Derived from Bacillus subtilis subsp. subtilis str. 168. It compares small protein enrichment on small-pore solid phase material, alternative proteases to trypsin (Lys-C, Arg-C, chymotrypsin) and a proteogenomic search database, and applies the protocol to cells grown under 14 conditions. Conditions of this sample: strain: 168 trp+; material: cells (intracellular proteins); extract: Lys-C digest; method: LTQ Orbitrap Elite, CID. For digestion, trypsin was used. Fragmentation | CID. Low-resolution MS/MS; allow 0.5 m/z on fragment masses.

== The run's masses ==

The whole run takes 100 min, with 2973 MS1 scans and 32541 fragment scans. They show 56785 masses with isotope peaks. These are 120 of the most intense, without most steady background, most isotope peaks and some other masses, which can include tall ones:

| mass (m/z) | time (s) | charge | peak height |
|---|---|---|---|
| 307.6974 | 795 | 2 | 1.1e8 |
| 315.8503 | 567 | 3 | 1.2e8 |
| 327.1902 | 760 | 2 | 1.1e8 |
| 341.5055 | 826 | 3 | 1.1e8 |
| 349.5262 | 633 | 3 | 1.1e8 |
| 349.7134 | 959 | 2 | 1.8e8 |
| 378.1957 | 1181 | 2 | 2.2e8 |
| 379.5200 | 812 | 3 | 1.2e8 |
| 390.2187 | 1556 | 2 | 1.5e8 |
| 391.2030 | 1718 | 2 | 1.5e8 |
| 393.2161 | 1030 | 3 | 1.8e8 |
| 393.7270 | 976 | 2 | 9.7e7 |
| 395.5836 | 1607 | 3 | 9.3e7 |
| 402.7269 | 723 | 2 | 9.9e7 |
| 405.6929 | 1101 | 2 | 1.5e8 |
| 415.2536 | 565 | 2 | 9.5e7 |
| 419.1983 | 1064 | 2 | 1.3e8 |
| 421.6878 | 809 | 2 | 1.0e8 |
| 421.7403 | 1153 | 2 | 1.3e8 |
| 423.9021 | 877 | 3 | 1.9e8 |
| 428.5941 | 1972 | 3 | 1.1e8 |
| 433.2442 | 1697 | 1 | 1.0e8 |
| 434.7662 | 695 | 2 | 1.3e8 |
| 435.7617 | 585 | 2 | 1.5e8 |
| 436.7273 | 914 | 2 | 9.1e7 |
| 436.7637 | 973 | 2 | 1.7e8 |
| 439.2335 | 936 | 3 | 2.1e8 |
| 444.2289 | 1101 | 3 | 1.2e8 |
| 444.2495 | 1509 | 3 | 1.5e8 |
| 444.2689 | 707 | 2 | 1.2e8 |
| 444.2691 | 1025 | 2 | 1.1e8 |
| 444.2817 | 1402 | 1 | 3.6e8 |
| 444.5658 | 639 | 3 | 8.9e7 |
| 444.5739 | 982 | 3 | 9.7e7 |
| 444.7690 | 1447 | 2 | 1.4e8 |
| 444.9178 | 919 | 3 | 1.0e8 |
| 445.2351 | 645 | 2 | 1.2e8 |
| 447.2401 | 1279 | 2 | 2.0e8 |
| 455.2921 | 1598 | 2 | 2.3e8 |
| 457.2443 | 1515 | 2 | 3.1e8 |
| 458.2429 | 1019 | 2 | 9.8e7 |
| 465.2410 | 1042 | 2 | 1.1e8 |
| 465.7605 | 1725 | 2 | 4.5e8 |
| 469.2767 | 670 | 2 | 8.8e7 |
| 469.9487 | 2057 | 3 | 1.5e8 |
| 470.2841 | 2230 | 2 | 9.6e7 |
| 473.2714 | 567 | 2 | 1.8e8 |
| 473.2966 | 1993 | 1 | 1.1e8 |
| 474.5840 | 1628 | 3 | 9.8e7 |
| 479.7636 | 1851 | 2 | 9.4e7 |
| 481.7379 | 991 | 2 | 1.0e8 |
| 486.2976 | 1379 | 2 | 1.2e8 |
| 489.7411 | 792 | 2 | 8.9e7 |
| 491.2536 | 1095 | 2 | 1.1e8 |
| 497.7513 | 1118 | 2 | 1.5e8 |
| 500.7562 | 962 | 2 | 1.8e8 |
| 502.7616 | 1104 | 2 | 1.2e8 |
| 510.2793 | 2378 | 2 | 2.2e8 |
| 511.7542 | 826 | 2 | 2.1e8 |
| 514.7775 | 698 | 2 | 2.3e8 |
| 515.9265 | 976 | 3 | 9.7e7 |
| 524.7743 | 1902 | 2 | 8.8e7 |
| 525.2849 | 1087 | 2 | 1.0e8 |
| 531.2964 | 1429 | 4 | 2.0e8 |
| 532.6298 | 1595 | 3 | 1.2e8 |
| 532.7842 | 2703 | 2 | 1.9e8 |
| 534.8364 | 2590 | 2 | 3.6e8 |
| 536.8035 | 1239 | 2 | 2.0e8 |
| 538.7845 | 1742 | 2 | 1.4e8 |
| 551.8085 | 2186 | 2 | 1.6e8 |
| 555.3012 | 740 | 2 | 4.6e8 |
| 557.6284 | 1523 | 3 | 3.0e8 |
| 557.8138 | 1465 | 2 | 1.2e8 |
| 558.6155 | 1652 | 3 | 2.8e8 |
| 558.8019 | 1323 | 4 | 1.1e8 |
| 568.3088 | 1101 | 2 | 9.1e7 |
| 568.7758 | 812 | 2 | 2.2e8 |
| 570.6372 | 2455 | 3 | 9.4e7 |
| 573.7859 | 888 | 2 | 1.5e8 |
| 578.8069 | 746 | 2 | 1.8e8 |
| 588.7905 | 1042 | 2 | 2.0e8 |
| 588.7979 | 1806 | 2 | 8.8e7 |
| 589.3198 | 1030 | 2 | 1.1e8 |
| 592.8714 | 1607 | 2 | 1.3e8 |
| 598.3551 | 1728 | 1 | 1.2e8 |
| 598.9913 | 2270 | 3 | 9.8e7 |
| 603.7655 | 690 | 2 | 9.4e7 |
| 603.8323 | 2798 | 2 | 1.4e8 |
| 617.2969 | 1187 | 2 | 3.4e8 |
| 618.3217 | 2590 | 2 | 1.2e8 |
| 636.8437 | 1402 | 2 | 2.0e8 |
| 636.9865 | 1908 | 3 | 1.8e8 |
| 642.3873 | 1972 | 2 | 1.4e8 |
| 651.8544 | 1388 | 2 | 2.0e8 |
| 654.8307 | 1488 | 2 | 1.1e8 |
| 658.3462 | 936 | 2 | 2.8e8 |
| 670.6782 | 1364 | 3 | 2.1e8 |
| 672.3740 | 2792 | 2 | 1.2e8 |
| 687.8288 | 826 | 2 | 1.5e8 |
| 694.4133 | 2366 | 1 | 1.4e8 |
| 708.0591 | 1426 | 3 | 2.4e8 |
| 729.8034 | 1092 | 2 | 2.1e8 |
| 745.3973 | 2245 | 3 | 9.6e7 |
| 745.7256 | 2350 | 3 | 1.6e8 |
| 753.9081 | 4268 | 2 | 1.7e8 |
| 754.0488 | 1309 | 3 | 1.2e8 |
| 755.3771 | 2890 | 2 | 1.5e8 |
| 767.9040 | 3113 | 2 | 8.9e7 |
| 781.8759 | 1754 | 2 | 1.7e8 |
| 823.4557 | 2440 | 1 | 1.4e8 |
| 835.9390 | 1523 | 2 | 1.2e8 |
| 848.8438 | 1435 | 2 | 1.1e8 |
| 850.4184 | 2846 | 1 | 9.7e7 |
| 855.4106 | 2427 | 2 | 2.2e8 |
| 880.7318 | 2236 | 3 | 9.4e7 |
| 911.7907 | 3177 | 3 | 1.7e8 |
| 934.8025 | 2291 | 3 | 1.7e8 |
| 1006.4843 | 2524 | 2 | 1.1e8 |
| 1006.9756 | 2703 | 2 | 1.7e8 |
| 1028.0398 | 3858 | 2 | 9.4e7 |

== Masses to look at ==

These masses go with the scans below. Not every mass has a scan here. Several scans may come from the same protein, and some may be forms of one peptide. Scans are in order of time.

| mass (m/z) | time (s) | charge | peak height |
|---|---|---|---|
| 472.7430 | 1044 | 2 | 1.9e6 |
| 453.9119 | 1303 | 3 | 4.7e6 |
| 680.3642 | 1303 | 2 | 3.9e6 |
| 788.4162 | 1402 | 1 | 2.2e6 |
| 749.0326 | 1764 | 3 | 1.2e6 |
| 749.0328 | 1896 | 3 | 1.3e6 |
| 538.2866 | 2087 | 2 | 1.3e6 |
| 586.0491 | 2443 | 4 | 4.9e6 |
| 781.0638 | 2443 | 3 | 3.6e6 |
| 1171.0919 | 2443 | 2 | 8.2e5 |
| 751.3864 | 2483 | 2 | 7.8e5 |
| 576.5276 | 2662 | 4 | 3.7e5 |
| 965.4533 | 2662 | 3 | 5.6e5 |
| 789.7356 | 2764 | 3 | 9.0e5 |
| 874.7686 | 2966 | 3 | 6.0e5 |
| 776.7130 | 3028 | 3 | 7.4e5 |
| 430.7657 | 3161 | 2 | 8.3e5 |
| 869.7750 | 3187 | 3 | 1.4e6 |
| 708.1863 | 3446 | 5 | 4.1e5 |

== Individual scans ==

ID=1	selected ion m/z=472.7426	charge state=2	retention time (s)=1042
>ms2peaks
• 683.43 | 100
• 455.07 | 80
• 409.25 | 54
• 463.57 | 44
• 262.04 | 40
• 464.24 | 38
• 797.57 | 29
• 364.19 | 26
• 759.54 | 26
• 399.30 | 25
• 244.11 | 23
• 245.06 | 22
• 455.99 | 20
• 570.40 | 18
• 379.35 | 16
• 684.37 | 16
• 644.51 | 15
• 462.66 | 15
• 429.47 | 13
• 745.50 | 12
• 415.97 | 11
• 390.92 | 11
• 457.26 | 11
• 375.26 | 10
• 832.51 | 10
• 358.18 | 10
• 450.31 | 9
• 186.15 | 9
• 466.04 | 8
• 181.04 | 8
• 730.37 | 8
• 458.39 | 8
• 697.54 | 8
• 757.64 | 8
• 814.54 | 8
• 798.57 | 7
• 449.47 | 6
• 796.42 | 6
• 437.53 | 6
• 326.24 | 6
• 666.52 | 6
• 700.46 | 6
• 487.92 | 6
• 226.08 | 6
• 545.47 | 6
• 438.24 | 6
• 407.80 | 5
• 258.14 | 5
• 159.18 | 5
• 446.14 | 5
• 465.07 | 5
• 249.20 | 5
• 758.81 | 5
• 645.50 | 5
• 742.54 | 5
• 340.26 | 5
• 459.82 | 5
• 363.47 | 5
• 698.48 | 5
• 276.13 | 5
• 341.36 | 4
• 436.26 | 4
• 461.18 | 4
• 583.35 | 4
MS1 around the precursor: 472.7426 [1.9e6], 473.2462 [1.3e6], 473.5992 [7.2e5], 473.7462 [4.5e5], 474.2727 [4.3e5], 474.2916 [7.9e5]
Possible identities:
- NADRIINE	99%
Labelled peaks: y2 262.04; y3 375.26; y5 644.51; y6 759.54; y7 2+ 415.97; b2 186.15; b4 457.26; b5 570.40; b6 683.43; b7 797.57; b7 2+ 399.30; y2-H2O 244.11; y3-NH3 358.18; y6-NH3 742.54; b6-NH3 666.52; p-H2O 2+ 463.57; y5 isotope 645.50; b6 isotope 684.37; b7 isotope 798.57

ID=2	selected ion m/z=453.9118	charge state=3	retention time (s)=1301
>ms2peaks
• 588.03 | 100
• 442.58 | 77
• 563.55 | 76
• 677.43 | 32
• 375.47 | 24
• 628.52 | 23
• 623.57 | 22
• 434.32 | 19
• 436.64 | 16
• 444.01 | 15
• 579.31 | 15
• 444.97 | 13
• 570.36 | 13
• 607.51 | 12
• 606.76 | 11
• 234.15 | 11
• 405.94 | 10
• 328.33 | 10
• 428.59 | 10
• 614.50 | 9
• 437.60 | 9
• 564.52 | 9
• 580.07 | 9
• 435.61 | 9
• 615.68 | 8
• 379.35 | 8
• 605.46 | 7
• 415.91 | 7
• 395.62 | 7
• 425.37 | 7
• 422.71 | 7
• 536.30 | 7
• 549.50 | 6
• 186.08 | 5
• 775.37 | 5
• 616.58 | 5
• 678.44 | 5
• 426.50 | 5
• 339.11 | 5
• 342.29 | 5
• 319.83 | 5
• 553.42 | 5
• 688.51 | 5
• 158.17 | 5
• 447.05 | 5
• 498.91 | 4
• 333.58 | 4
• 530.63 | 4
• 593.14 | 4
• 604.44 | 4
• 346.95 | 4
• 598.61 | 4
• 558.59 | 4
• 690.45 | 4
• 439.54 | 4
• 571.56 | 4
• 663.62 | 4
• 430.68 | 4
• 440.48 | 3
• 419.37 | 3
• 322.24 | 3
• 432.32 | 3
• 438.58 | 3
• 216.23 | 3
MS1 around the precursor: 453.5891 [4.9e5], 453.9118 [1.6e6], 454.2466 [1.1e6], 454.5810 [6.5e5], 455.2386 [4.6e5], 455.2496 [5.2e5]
Relative to scan 1, this peptide measures about 415.24 Da heavier. Shared peaks include that scan's b2 and b5. Shifted by that mass, divided by the ion's charge: scan 1's y2 to 677.43 (y6 here), y7 2+ to 623.57 (y11 2+ here).
Possible identities:
- NADRIINESLSK	99%
Labelled peaks: y2 234.15; y4 434.32; y6 677.43; y10 2+ 588.03; y11 2+ 623.57; b2 186.08; b5 570.36; b6 2+ 342.29; b11 2+ 607.51; y2-H2O 216.23; y11-H2O 2+ 614.50; a2 158.17; y5 or b10 2+ 563.55; y6 isotope 678.44

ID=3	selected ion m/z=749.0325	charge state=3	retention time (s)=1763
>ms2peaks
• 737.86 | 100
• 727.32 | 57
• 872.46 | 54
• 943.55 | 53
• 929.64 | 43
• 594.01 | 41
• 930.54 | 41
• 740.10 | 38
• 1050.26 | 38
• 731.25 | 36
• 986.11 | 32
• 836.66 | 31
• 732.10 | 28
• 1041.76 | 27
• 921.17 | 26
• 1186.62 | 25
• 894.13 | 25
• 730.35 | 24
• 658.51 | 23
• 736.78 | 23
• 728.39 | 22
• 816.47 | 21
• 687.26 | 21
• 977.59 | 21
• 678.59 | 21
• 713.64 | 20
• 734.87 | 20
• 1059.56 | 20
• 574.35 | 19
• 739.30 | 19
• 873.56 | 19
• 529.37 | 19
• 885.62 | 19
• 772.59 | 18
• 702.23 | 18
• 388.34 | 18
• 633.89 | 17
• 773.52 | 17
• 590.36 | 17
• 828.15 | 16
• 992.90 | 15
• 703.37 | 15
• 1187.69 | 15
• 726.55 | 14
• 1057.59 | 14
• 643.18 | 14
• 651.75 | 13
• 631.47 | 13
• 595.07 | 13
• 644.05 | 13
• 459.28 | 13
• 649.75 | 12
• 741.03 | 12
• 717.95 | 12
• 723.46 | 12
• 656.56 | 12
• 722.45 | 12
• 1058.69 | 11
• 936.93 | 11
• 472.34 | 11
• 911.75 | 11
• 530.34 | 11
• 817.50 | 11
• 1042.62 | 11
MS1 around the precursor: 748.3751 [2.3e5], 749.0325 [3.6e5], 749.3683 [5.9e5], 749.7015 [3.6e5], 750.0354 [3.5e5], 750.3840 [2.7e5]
Possible identities:
- TNKN[Deamidated]RMNAQEAGLQ[Deamidated]LSDPQK	20%
- TN[Deamidated]KNRMNAQEAGLQ[Deamidated]LSDPQK	20%
- TNKNRMNAQ[Deamidated]EAGLQ[Deamidated]LSDPQK	15%
- TNKNR[Deamidated]MNAQEAGLQ[Deamidated]LSDPQK	15%
Localization is not certain.
Labelled peaks for the leading candidate: y5 574.35; y6 687.26; y7 816.47; y8 929.64; y10 1057.59; y10 2+ 529.37; y11 1186.62; y11 2+ 594.01; y16 2+ 894.13; b4 459.28; b9 1059.56; b15 2+ 836.66; b18 2+ 986.11; b19 2+ 1050.26; y7 isotope 817.50; y10 isotope 1058.69; y11 isotope 1187.69

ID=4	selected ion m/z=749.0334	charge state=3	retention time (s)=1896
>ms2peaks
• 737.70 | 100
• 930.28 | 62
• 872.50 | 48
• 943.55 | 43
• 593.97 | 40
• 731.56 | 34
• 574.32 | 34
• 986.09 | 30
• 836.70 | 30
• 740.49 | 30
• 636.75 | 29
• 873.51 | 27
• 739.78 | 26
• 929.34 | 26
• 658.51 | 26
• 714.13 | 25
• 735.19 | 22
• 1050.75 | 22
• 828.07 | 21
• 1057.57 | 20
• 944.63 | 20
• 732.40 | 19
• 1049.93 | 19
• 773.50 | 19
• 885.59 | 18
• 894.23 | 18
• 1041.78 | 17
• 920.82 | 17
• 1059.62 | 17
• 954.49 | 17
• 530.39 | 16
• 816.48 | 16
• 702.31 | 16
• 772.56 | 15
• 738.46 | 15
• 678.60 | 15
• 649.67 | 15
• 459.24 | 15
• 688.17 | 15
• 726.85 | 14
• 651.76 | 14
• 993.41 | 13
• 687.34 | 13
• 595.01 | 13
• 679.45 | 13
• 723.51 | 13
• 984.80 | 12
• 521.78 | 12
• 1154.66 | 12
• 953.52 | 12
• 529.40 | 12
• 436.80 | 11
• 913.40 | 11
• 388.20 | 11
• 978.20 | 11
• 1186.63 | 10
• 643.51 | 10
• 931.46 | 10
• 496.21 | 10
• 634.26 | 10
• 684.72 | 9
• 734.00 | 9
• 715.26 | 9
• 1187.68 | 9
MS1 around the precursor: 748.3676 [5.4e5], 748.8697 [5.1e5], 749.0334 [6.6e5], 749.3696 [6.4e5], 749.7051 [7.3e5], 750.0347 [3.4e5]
Possible identities:
- TNKN[Deamidated]RMNAQEAGLQ[Deamidated]LSDPQK	25%
- TNKNRMN[Deamidated]AQEAGLQ[Deamidated]LSDPQK	25%
- TN[Deamidated]KNRMNAQEAGLQ[Deamidated]LSDPQK	20%
- TNKNR[Deamidated]MNAQEAGLQ[Deamidated]LSDPQK	15%
Localization is not certain.
Labelled peaks for the leading candidate: y5 574.32; y6 687.34; y7 816.48; y8 929.34; y10 1057.57; y10 2+ 529.40; y11 1186.63; y11 2+ 593.97; y16 2+ 894.23; b4 459.24; b9 1059.62; b9 2+ 530.39; b15 2+ 836.70; b18 2+ 986.09; b19 2+ 1049.93; b8-H2O 913.40; y11 isotope 1187.68

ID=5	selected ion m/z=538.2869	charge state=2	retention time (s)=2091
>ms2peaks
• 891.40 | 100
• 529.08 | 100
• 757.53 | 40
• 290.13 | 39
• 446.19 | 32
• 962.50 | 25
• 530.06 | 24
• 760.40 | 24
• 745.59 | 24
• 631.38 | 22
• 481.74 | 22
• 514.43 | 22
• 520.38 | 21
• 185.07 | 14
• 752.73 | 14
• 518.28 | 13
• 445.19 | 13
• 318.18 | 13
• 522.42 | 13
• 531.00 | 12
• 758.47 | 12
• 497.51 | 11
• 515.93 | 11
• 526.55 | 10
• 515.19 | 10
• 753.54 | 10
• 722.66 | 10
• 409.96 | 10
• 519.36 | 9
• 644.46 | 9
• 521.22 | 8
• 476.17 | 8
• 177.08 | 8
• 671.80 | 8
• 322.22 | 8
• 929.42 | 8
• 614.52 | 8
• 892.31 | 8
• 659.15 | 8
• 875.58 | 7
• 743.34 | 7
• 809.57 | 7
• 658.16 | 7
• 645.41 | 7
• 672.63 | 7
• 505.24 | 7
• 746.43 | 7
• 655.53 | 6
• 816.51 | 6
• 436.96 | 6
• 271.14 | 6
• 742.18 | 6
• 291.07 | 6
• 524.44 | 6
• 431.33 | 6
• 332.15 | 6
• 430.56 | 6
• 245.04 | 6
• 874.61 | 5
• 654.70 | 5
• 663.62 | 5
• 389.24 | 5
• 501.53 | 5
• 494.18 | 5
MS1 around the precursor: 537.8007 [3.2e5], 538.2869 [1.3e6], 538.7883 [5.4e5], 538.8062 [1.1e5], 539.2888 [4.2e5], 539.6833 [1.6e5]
Possible identities:
- IAMEIEELK	99%
Labelled peaks: y3 389.24; y4 518.28; y5 631.38; y6 760.40; y7 891.40; y7 2+ 446.19; y8 962.50; y8 2+ 481.74; b2 185.07; b4 445.19; b7 816.51; b8 929.42; y6-NH3 743.34; p-H2O 2+ 529.08; y7 isotope 892.31

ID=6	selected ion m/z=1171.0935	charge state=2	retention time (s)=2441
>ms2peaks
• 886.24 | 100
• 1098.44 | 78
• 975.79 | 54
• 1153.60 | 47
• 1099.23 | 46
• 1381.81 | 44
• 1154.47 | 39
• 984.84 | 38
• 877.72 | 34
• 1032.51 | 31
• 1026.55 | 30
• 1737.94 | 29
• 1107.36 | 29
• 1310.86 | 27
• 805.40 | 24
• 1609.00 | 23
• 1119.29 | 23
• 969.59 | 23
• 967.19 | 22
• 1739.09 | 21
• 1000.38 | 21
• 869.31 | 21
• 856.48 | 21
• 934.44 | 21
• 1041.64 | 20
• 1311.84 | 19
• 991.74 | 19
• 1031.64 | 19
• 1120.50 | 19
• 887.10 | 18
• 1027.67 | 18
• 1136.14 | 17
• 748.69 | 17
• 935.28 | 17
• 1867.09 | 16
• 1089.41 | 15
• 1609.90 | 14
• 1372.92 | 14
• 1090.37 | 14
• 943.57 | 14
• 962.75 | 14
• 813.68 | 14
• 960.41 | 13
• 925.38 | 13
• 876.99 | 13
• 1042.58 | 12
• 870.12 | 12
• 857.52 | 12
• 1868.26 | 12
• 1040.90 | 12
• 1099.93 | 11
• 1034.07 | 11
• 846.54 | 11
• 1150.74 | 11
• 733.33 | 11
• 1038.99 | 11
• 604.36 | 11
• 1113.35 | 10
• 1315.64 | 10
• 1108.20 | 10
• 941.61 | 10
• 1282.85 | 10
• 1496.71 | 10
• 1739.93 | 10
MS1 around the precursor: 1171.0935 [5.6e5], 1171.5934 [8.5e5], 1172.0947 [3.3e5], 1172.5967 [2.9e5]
Possible identities:
- VNELDERIGHFANIEETLNK	99%
Labelled peaks: y5 604.36; y6 733.33; y7 846.54; y9 1031.64; y11 1315.64; y15 2+ 886.24; y17 2+ 1000.38; b7 856.48; b8 969.59; b9 1026.55; b11 1310.86; b12 1381.81; b14 1609.00; b15 1737.94; b16 1867.09; b17 2+ 984.84; b19 2+ 1098.44; a8 941.61; y8-NH3 or y16 2+ 943.57; b7 isotope 857.52; b9 isotope 1027.67; b11 isotope 1311.84; b14 isotope 1609.90; b15 isotope 1739.09; b16 isotope 1868.26

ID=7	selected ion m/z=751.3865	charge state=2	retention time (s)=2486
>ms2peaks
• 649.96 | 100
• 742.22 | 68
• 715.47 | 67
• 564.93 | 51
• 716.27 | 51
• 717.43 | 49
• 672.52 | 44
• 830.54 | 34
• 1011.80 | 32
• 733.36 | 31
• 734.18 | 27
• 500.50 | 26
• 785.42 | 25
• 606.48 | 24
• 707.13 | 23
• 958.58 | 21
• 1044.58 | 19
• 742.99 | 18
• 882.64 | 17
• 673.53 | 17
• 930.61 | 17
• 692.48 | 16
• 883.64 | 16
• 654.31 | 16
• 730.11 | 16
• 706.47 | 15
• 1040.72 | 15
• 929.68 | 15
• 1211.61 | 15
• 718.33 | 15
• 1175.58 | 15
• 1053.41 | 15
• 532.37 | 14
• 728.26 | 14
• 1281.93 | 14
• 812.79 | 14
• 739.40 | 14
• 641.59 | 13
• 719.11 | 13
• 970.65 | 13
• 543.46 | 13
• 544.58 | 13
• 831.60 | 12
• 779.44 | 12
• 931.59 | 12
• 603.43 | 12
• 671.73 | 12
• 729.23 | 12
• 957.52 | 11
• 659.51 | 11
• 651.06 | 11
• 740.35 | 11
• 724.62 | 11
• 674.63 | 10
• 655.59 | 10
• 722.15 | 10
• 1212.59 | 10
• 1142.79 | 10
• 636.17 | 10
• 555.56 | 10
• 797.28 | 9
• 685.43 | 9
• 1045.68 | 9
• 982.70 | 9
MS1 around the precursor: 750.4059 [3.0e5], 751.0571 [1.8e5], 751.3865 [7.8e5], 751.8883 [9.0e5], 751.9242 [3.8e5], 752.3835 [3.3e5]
Possible identities:
- GGVIMDVINAE[Carbamidomethyl]QAK	70%
Labelled peaks: y4 532.37; y5 603.43; y6 717.43; y7 830.54; y8 929.68; y9 1044.58; y10 1175.58; b7 672.52; b8 785.42; b10 970.65; b7-H2O 654.31; p-H2O 2+ 742.22; b7 isotope 673.53; y6 isotope 718.33; y7 isotope 831.60; y9 isotope 1045.68

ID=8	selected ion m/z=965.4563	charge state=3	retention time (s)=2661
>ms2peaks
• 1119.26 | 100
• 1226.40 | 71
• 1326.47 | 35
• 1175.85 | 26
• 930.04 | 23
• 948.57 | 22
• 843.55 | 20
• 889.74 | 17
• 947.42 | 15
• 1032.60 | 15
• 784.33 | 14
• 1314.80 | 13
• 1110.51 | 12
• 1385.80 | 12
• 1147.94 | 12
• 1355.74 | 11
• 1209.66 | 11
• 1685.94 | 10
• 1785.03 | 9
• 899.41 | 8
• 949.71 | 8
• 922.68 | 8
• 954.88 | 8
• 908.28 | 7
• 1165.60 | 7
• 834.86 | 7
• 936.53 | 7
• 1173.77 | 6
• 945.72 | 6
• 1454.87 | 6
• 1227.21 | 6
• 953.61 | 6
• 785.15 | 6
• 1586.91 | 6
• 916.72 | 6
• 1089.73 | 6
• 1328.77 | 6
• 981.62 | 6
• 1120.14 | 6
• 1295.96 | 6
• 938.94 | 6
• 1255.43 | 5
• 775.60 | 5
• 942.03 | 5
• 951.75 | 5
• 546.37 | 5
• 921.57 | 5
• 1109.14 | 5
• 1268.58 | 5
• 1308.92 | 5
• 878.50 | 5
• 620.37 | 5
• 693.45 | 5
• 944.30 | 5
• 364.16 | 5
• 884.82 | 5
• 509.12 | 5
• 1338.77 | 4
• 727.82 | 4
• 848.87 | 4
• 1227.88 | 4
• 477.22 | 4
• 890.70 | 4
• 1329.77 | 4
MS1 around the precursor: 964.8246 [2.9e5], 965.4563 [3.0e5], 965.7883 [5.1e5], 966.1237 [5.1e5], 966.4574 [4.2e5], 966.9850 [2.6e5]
Possible identities:
- [Carbamidomethyl]-GESITIPVAHGEGNFYC[Carbamidomethyl]DDETLATLK	20%
- GE[Carbamidomethyl]SITIPVAHGEGNFYC[Carbamidomethyl]DDETLATLK	15%
Localization is not certain.
Labelled peaks for the leading candidate: y10 1165.60; y11 1328.77; y20 2+ 1119.26; y22 2+ 1226.40; y24 2+ 1326.47; b17 2+ 945.72; b17-H2O 2+ 936.53; y21 3+ or b15 2+ 784.33; y20-NH3 2+ or y20-H2O 2+ 1110.51; y21 2+ or b21 2+ 1175.85; y11 isotope 1329.77

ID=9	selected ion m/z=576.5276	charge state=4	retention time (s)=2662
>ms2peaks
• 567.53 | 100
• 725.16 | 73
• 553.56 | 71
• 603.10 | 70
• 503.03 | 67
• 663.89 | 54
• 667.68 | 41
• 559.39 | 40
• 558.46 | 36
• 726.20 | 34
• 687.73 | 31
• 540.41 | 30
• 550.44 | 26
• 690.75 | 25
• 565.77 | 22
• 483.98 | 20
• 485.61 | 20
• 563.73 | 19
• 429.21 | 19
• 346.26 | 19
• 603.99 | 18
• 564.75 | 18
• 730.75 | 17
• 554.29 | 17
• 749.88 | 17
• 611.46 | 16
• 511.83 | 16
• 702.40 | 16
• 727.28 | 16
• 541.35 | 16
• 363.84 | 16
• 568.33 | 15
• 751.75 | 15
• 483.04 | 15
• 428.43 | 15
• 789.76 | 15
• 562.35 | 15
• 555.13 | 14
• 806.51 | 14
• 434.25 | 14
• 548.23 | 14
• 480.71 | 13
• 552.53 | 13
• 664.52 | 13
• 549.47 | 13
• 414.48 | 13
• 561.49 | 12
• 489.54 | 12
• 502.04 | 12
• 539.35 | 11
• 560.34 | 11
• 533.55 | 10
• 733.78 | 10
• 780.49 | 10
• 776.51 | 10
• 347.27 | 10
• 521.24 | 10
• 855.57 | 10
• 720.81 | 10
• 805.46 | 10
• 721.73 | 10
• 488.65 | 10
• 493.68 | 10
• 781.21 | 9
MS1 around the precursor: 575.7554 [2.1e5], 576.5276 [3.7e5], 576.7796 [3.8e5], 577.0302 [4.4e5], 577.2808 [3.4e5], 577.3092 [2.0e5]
Possible identities:
- SFRGYDEDEVN[Deamidated]EFLAQVRK	30%
- SFRGYDEDEVNEFLAQ[Deamidated]VRK	10%
Localization is not certain.
Labelled peaks for the leading candidate: y9 2+ 553.56; y10 2+ 603.10; y11 2+ 667.68; y12 2+ 725.16; b7 2+ 428.43; b9 2+ 550.44

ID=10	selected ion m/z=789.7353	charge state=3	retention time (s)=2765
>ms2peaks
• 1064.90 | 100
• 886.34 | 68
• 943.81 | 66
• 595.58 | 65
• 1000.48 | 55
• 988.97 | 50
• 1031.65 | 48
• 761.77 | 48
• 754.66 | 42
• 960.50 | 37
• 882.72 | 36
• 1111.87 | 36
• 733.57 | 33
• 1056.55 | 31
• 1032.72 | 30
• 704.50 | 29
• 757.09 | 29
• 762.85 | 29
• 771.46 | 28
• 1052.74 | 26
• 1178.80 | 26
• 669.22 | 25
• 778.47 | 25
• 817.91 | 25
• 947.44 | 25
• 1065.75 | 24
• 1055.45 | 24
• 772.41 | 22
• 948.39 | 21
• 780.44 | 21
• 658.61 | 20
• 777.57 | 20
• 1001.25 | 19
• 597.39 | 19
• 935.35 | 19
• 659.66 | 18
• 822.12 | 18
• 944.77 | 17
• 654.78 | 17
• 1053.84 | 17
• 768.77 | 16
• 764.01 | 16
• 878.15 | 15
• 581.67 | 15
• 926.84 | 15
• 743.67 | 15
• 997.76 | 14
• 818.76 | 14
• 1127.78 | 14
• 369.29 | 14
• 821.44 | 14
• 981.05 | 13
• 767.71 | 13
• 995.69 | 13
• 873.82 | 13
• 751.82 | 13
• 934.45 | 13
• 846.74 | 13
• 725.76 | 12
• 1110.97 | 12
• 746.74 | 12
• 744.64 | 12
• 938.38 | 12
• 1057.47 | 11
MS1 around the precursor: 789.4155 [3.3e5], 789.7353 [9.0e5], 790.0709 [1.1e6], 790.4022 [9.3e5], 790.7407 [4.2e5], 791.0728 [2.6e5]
Compared with scan 6, this peptide measures about 26.01 Da heavier. Recurring here: that scan's y6, y7, y9, y15 2+ and y17 2+. Moved by the same mass, divided by the ion's charge: scan 6's b8 to 995.69, b9 to 1052.74, b17 2+ to 997.76.
Possible identities:
- [Delta:H(2)C(2)]-VNELDERIGHFANIEETLNK	80%
Labelled peaks: y6 733.57; y7 846.74; y8 960.50; y9 1031.65; y10 1178.80; y11 2+ 658.61; y13 2+ 743.67; y15 2+ 886.34; y16 2+ 943.81; y17 2+ 1000.48; y18 2+ 1064.90; b3 369.29; b5 597.39; b8 995.69; b9 1052.74; b10 2+ 595.58; b11 2+ 669.22; b12 2+ 704.50; b13 2+ 761.77; b15 2+ 882.72; b16 2+ 947.44; b17 2+ 997.76; y9 isotope 1032.72; b9 isotope 1053.84

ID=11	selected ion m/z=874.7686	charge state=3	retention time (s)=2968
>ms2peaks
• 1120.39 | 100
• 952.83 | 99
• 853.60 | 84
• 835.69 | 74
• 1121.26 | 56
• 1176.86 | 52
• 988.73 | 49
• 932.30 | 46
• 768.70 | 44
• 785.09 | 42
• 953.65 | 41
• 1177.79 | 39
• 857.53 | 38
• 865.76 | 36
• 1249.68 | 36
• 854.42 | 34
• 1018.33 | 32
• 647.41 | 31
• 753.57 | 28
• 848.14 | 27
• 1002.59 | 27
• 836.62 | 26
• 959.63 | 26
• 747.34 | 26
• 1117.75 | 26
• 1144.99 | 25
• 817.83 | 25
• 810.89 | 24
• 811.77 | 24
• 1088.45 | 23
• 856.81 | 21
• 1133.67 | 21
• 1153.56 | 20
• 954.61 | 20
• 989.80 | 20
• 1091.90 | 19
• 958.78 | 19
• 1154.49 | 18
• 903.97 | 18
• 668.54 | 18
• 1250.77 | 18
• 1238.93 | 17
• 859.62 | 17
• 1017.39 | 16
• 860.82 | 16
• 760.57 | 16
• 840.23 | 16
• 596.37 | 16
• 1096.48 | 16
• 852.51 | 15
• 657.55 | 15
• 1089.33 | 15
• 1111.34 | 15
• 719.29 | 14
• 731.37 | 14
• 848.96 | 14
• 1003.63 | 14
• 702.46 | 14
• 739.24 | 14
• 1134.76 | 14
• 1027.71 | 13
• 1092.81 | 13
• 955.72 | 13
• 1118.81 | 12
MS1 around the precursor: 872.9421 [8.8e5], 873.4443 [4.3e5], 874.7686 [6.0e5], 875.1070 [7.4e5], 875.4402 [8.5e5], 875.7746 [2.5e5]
Possible identities:
- GNVLGM[Oxidation]MPHPERAVDELLGSADGLK	70%
- GNVLGMM[Oxidation]PHPERAVDELLGSADGLK	25%
Localization is not certain.
Labelled peaks for the leading candidate: y7 647.41; y8 760.57; y10 1002.59; y11 1117.75; y16 2+ 835.69; y17 2+ 903.97; y18 2+ 952.83; y19 2+ 1018.33; y20 2+ 1091.90; y21 2+ 1120.39; y22 2+ 1176.86; y22 3+ 785.09; b7 719.29; b12 2+ 668.54; b14 2+ 753.57; b15 2+ 810.89; b17 2+ 932.30; b18 2+ 988.73; b19 2+ 1017.39; b21 2+ 1096.48; b22 2+ 1153.56; b24 2+ 1238.93; y10 isotope 1003.63; y11 isotope 1118.81

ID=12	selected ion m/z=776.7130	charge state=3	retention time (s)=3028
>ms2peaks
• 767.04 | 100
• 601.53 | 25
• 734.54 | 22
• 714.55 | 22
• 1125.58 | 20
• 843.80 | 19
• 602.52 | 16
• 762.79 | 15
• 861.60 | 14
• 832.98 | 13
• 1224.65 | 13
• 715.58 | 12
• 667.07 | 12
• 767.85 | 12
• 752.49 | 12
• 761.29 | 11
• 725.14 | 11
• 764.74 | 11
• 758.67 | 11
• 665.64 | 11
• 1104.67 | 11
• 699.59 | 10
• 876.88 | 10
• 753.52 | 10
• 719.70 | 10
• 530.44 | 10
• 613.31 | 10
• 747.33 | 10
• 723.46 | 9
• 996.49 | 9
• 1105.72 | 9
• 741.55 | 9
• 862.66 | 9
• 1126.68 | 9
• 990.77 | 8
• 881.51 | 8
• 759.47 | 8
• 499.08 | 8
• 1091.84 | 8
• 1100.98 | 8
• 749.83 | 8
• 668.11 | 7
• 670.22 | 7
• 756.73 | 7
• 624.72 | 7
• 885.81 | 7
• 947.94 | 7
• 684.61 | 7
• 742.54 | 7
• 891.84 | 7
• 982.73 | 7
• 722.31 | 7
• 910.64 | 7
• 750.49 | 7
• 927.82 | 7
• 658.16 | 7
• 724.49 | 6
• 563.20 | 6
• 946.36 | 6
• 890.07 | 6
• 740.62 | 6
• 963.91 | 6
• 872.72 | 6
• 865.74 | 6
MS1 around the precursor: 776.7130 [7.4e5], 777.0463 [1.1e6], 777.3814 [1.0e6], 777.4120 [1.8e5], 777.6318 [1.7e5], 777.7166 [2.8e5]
Possible identities:
- [Delta:H(2)C(2)]-SFRGYDEDEVNEFLAQVRK	75%
Labelled peaks: y4 530.44; y5 601.53; y6 714.55; y7 861.60; y8 990.77; y9 1104.67; y11 2+ 667.07; b6 752.49; b7 881.51; b8 996.49; b9 1125.58; b10 1224.65; b12 2+ 734.54; b18 2+ 1091.84; y6 isotope 715.58; y7 isotope 862.66; y9 isotope 1105.72; b9 isotope 1126.68

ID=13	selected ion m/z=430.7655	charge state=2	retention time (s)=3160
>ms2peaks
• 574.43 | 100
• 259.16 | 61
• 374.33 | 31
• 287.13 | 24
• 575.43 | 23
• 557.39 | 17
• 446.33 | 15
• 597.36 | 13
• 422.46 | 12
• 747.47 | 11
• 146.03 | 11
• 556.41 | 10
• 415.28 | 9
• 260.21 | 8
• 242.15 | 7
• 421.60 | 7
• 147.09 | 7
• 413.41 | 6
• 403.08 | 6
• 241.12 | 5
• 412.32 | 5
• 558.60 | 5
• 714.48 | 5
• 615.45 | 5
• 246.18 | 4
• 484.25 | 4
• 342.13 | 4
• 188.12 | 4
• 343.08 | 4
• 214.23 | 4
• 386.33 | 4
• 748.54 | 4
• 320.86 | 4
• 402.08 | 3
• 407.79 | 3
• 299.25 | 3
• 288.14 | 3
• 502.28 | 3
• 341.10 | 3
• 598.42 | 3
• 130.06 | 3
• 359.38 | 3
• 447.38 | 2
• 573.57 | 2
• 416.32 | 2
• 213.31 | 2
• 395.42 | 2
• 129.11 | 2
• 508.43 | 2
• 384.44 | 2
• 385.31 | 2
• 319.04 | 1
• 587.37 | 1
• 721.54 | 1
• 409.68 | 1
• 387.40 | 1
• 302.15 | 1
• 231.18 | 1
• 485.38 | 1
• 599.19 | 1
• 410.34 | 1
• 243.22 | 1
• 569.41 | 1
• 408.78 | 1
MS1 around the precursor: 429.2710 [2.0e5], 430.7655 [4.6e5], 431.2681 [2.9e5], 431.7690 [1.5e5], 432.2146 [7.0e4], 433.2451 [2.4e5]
Possible identities:
- [Delta:H(2)C(2)]-LFQSIVK	60%
Labelled peaks: y2 246.18; y3 359.38; y4 446.33; y5 574.43; b2 287.13; b3 415.28; b4 502.28; b5 615.45; b6 714.48; y1-NH3 130.06; y5-H2O 556.41; y5-NH3 557.39; b4-H2O 484.25; b5-H2O 597.36; a2 259.16; b3 isotope 416.32; y4 isotope 447.38; b4-H2O isotope 485.38; y5 isotope 575.43

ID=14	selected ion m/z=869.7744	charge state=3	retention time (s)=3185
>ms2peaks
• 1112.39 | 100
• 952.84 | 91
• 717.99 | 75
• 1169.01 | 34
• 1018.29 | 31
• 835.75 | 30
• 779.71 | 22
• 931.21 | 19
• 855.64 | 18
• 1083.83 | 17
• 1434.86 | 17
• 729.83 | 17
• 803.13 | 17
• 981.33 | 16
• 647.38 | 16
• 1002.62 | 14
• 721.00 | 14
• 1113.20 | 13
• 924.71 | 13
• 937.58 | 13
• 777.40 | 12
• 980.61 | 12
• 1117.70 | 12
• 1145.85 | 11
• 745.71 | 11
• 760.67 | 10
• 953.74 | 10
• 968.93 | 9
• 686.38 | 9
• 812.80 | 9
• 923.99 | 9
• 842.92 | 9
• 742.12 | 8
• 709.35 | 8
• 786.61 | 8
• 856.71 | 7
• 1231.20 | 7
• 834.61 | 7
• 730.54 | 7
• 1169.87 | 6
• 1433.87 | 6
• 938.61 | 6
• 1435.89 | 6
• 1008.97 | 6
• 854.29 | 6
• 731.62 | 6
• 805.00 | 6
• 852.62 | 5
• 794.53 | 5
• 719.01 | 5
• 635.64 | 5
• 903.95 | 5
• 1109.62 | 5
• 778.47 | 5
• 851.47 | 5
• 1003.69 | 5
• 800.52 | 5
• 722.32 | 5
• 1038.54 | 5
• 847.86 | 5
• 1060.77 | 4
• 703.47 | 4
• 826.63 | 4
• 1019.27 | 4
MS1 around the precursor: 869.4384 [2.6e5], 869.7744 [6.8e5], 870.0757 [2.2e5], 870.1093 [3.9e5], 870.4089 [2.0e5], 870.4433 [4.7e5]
Possible identities:
- GNVLGMMPHPERAVDELLGSADGLK selected as M+1	99%
Labelled peaks: y7 647.38; y8 760.67; y10 1002.62; y11 1117.70; y16 2+ 835.75; y17 2+ 903.95; y18 2+ 952.84; y19 2+ 1018.29; y20 2+ 1083.83; y21 2+ 1112.39; y21 3+ 742.12; y22 2+ 1169.01; y22 3+ 779.71; y23 3+ 812.80; b7 703.47; b8 800.52; b9 937.58; b14 2+ 745.71; b15 2+ 803.13; b17 2+ 923.99; b18 2+ 980.61; b22 2+ 1145.85; y9-H2O 855.64; b7-NH3 686.38; y9-H2O isotope 856.71; b9 isotope 938.61; y10 isotope 1003.69

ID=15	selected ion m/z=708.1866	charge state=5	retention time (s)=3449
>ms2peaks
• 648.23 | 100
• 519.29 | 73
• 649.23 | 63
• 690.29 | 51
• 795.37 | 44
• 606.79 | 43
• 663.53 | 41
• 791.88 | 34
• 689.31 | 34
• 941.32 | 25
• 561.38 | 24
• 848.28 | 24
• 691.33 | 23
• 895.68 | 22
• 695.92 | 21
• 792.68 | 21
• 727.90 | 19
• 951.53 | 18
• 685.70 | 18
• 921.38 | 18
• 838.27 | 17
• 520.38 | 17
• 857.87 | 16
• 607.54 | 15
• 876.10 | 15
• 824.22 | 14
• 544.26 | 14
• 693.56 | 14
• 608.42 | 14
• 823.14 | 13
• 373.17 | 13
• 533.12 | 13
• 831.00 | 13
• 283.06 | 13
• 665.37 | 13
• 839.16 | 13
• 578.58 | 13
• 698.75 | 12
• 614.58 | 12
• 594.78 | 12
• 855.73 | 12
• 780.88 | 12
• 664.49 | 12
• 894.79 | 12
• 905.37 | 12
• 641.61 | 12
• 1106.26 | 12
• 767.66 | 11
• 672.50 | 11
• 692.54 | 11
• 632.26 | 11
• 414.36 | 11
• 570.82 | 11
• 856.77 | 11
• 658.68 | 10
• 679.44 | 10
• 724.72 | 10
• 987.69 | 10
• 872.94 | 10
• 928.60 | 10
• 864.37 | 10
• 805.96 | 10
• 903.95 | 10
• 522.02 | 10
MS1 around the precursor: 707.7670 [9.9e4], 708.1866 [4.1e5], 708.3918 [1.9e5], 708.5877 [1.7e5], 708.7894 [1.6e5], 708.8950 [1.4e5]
Possible identities:
- QAAAEGKPVLGVC[Carbamidomethyl]NGFQILQELGLLPGAMRRNK selected as M+1	85%
- QAAAEGKPVLGVC[Carbamidomethyl]N[Deamidated]GFQILQELGLLPGAMRRNK	5%
Either deamidation, or the instrument picked a heavier isotope.
Labelled peaks for the leading candidate: y9 2+ 522.02; y10 2+ 578.58; y11 2+ 606.79; y12 2+ 663.53; y16 2+ 905.37; b12 2+ 561.38; b13 2+ 641.61; b17 2+ 864.37; b21 2+ 1106.26

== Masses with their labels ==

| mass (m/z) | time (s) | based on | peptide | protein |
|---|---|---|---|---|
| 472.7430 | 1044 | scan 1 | NADRIINE | divIVA |
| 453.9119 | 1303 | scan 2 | NADRIINESLSK | divIVA |
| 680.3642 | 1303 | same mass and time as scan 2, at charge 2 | NADRIINESLSK | divIVA |
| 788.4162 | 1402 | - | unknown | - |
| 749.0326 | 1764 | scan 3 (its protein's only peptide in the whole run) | TNKN[Deamidated]RMNAQEAGLQ[Deamidated]LSDPQK (only a guess) | rpoN, if the peptide is right (rests on one peptide) |
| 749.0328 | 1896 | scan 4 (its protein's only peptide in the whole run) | TNKN[Deamidated]RMNAQEAGLQ[Deamidated]LSDPQK (site uncertain) | rpoN (rests on one peptide) |
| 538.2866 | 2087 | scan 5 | IAMEIEELK | divIVA |
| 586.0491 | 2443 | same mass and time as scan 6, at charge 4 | VNELDERIGHFANIEETLNK | divIVA |
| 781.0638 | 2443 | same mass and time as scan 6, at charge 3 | VNELDERIGHFANIEETLNK | divIVA |
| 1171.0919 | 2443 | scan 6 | VNELDERIGHFANIEETLNK | divIVA |
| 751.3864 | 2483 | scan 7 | GGVIMDVINAE[Carbamidomethyl]QAK (uncertain) | pdxS, if the peptide is right |
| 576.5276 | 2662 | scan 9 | SFRGYDEDEVN[Deamidated]EFLAQVRK (only a guess) | divIVA, if the peptide is right |
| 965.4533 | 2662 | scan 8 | [Carbamidomethyl]-GESITIPVAHGEGNFYC[Carbamidomethyl]DDETLATLK (only a guess) | purQ, if the peptide is right |
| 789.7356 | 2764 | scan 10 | [Delta:H(2)C(2)]-VNELDERIGHFANIEETLNK (uncertain) | divIVA, if the peptide is right |
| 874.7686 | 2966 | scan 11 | GNVLGM[Oxidation]MPHPERAVDELLGSADGLK (site uncertain) | purQ |
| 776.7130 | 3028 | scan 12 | [Delta:H(2)C(2)]-SFRGYDEDEVNEFLAQVRK (uncertain) | divIVA, if the peptide is right |
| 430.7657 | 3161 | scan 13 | [Delta:H(2)C(2)]-LFQSIVK (uncertain) | purQ, if the peptide is right |
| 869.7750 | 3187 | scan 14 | GNVLGMMPHPERAVDELLGSADGLK selected as M+1 | purQ |
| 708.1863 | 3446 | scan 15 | QAAAEGKPVLGVC[Carbamidomethyl]NGFQILQELGLLPGAMRRNK selected as M+1 | purQ |

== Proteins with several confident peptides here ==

- Scans 1, 2, 5 and 6: 4 peptides of Septum site-determining protein DivIVA (divIVA, P71021). These scans cover residues 50-69, 99-110 and 114-122 of its 164 residues. Scans 9, 10 and 12 may belong here too.
- Scans 11, 14 and 15: 2 peptides of Phosphoribosylformylglycinamidine synthase subunit PurQ (purQ, P12041). These scans cover residues 74-106 and 186-210 of its 227 residues. Scans 8 and 13 may belong here too.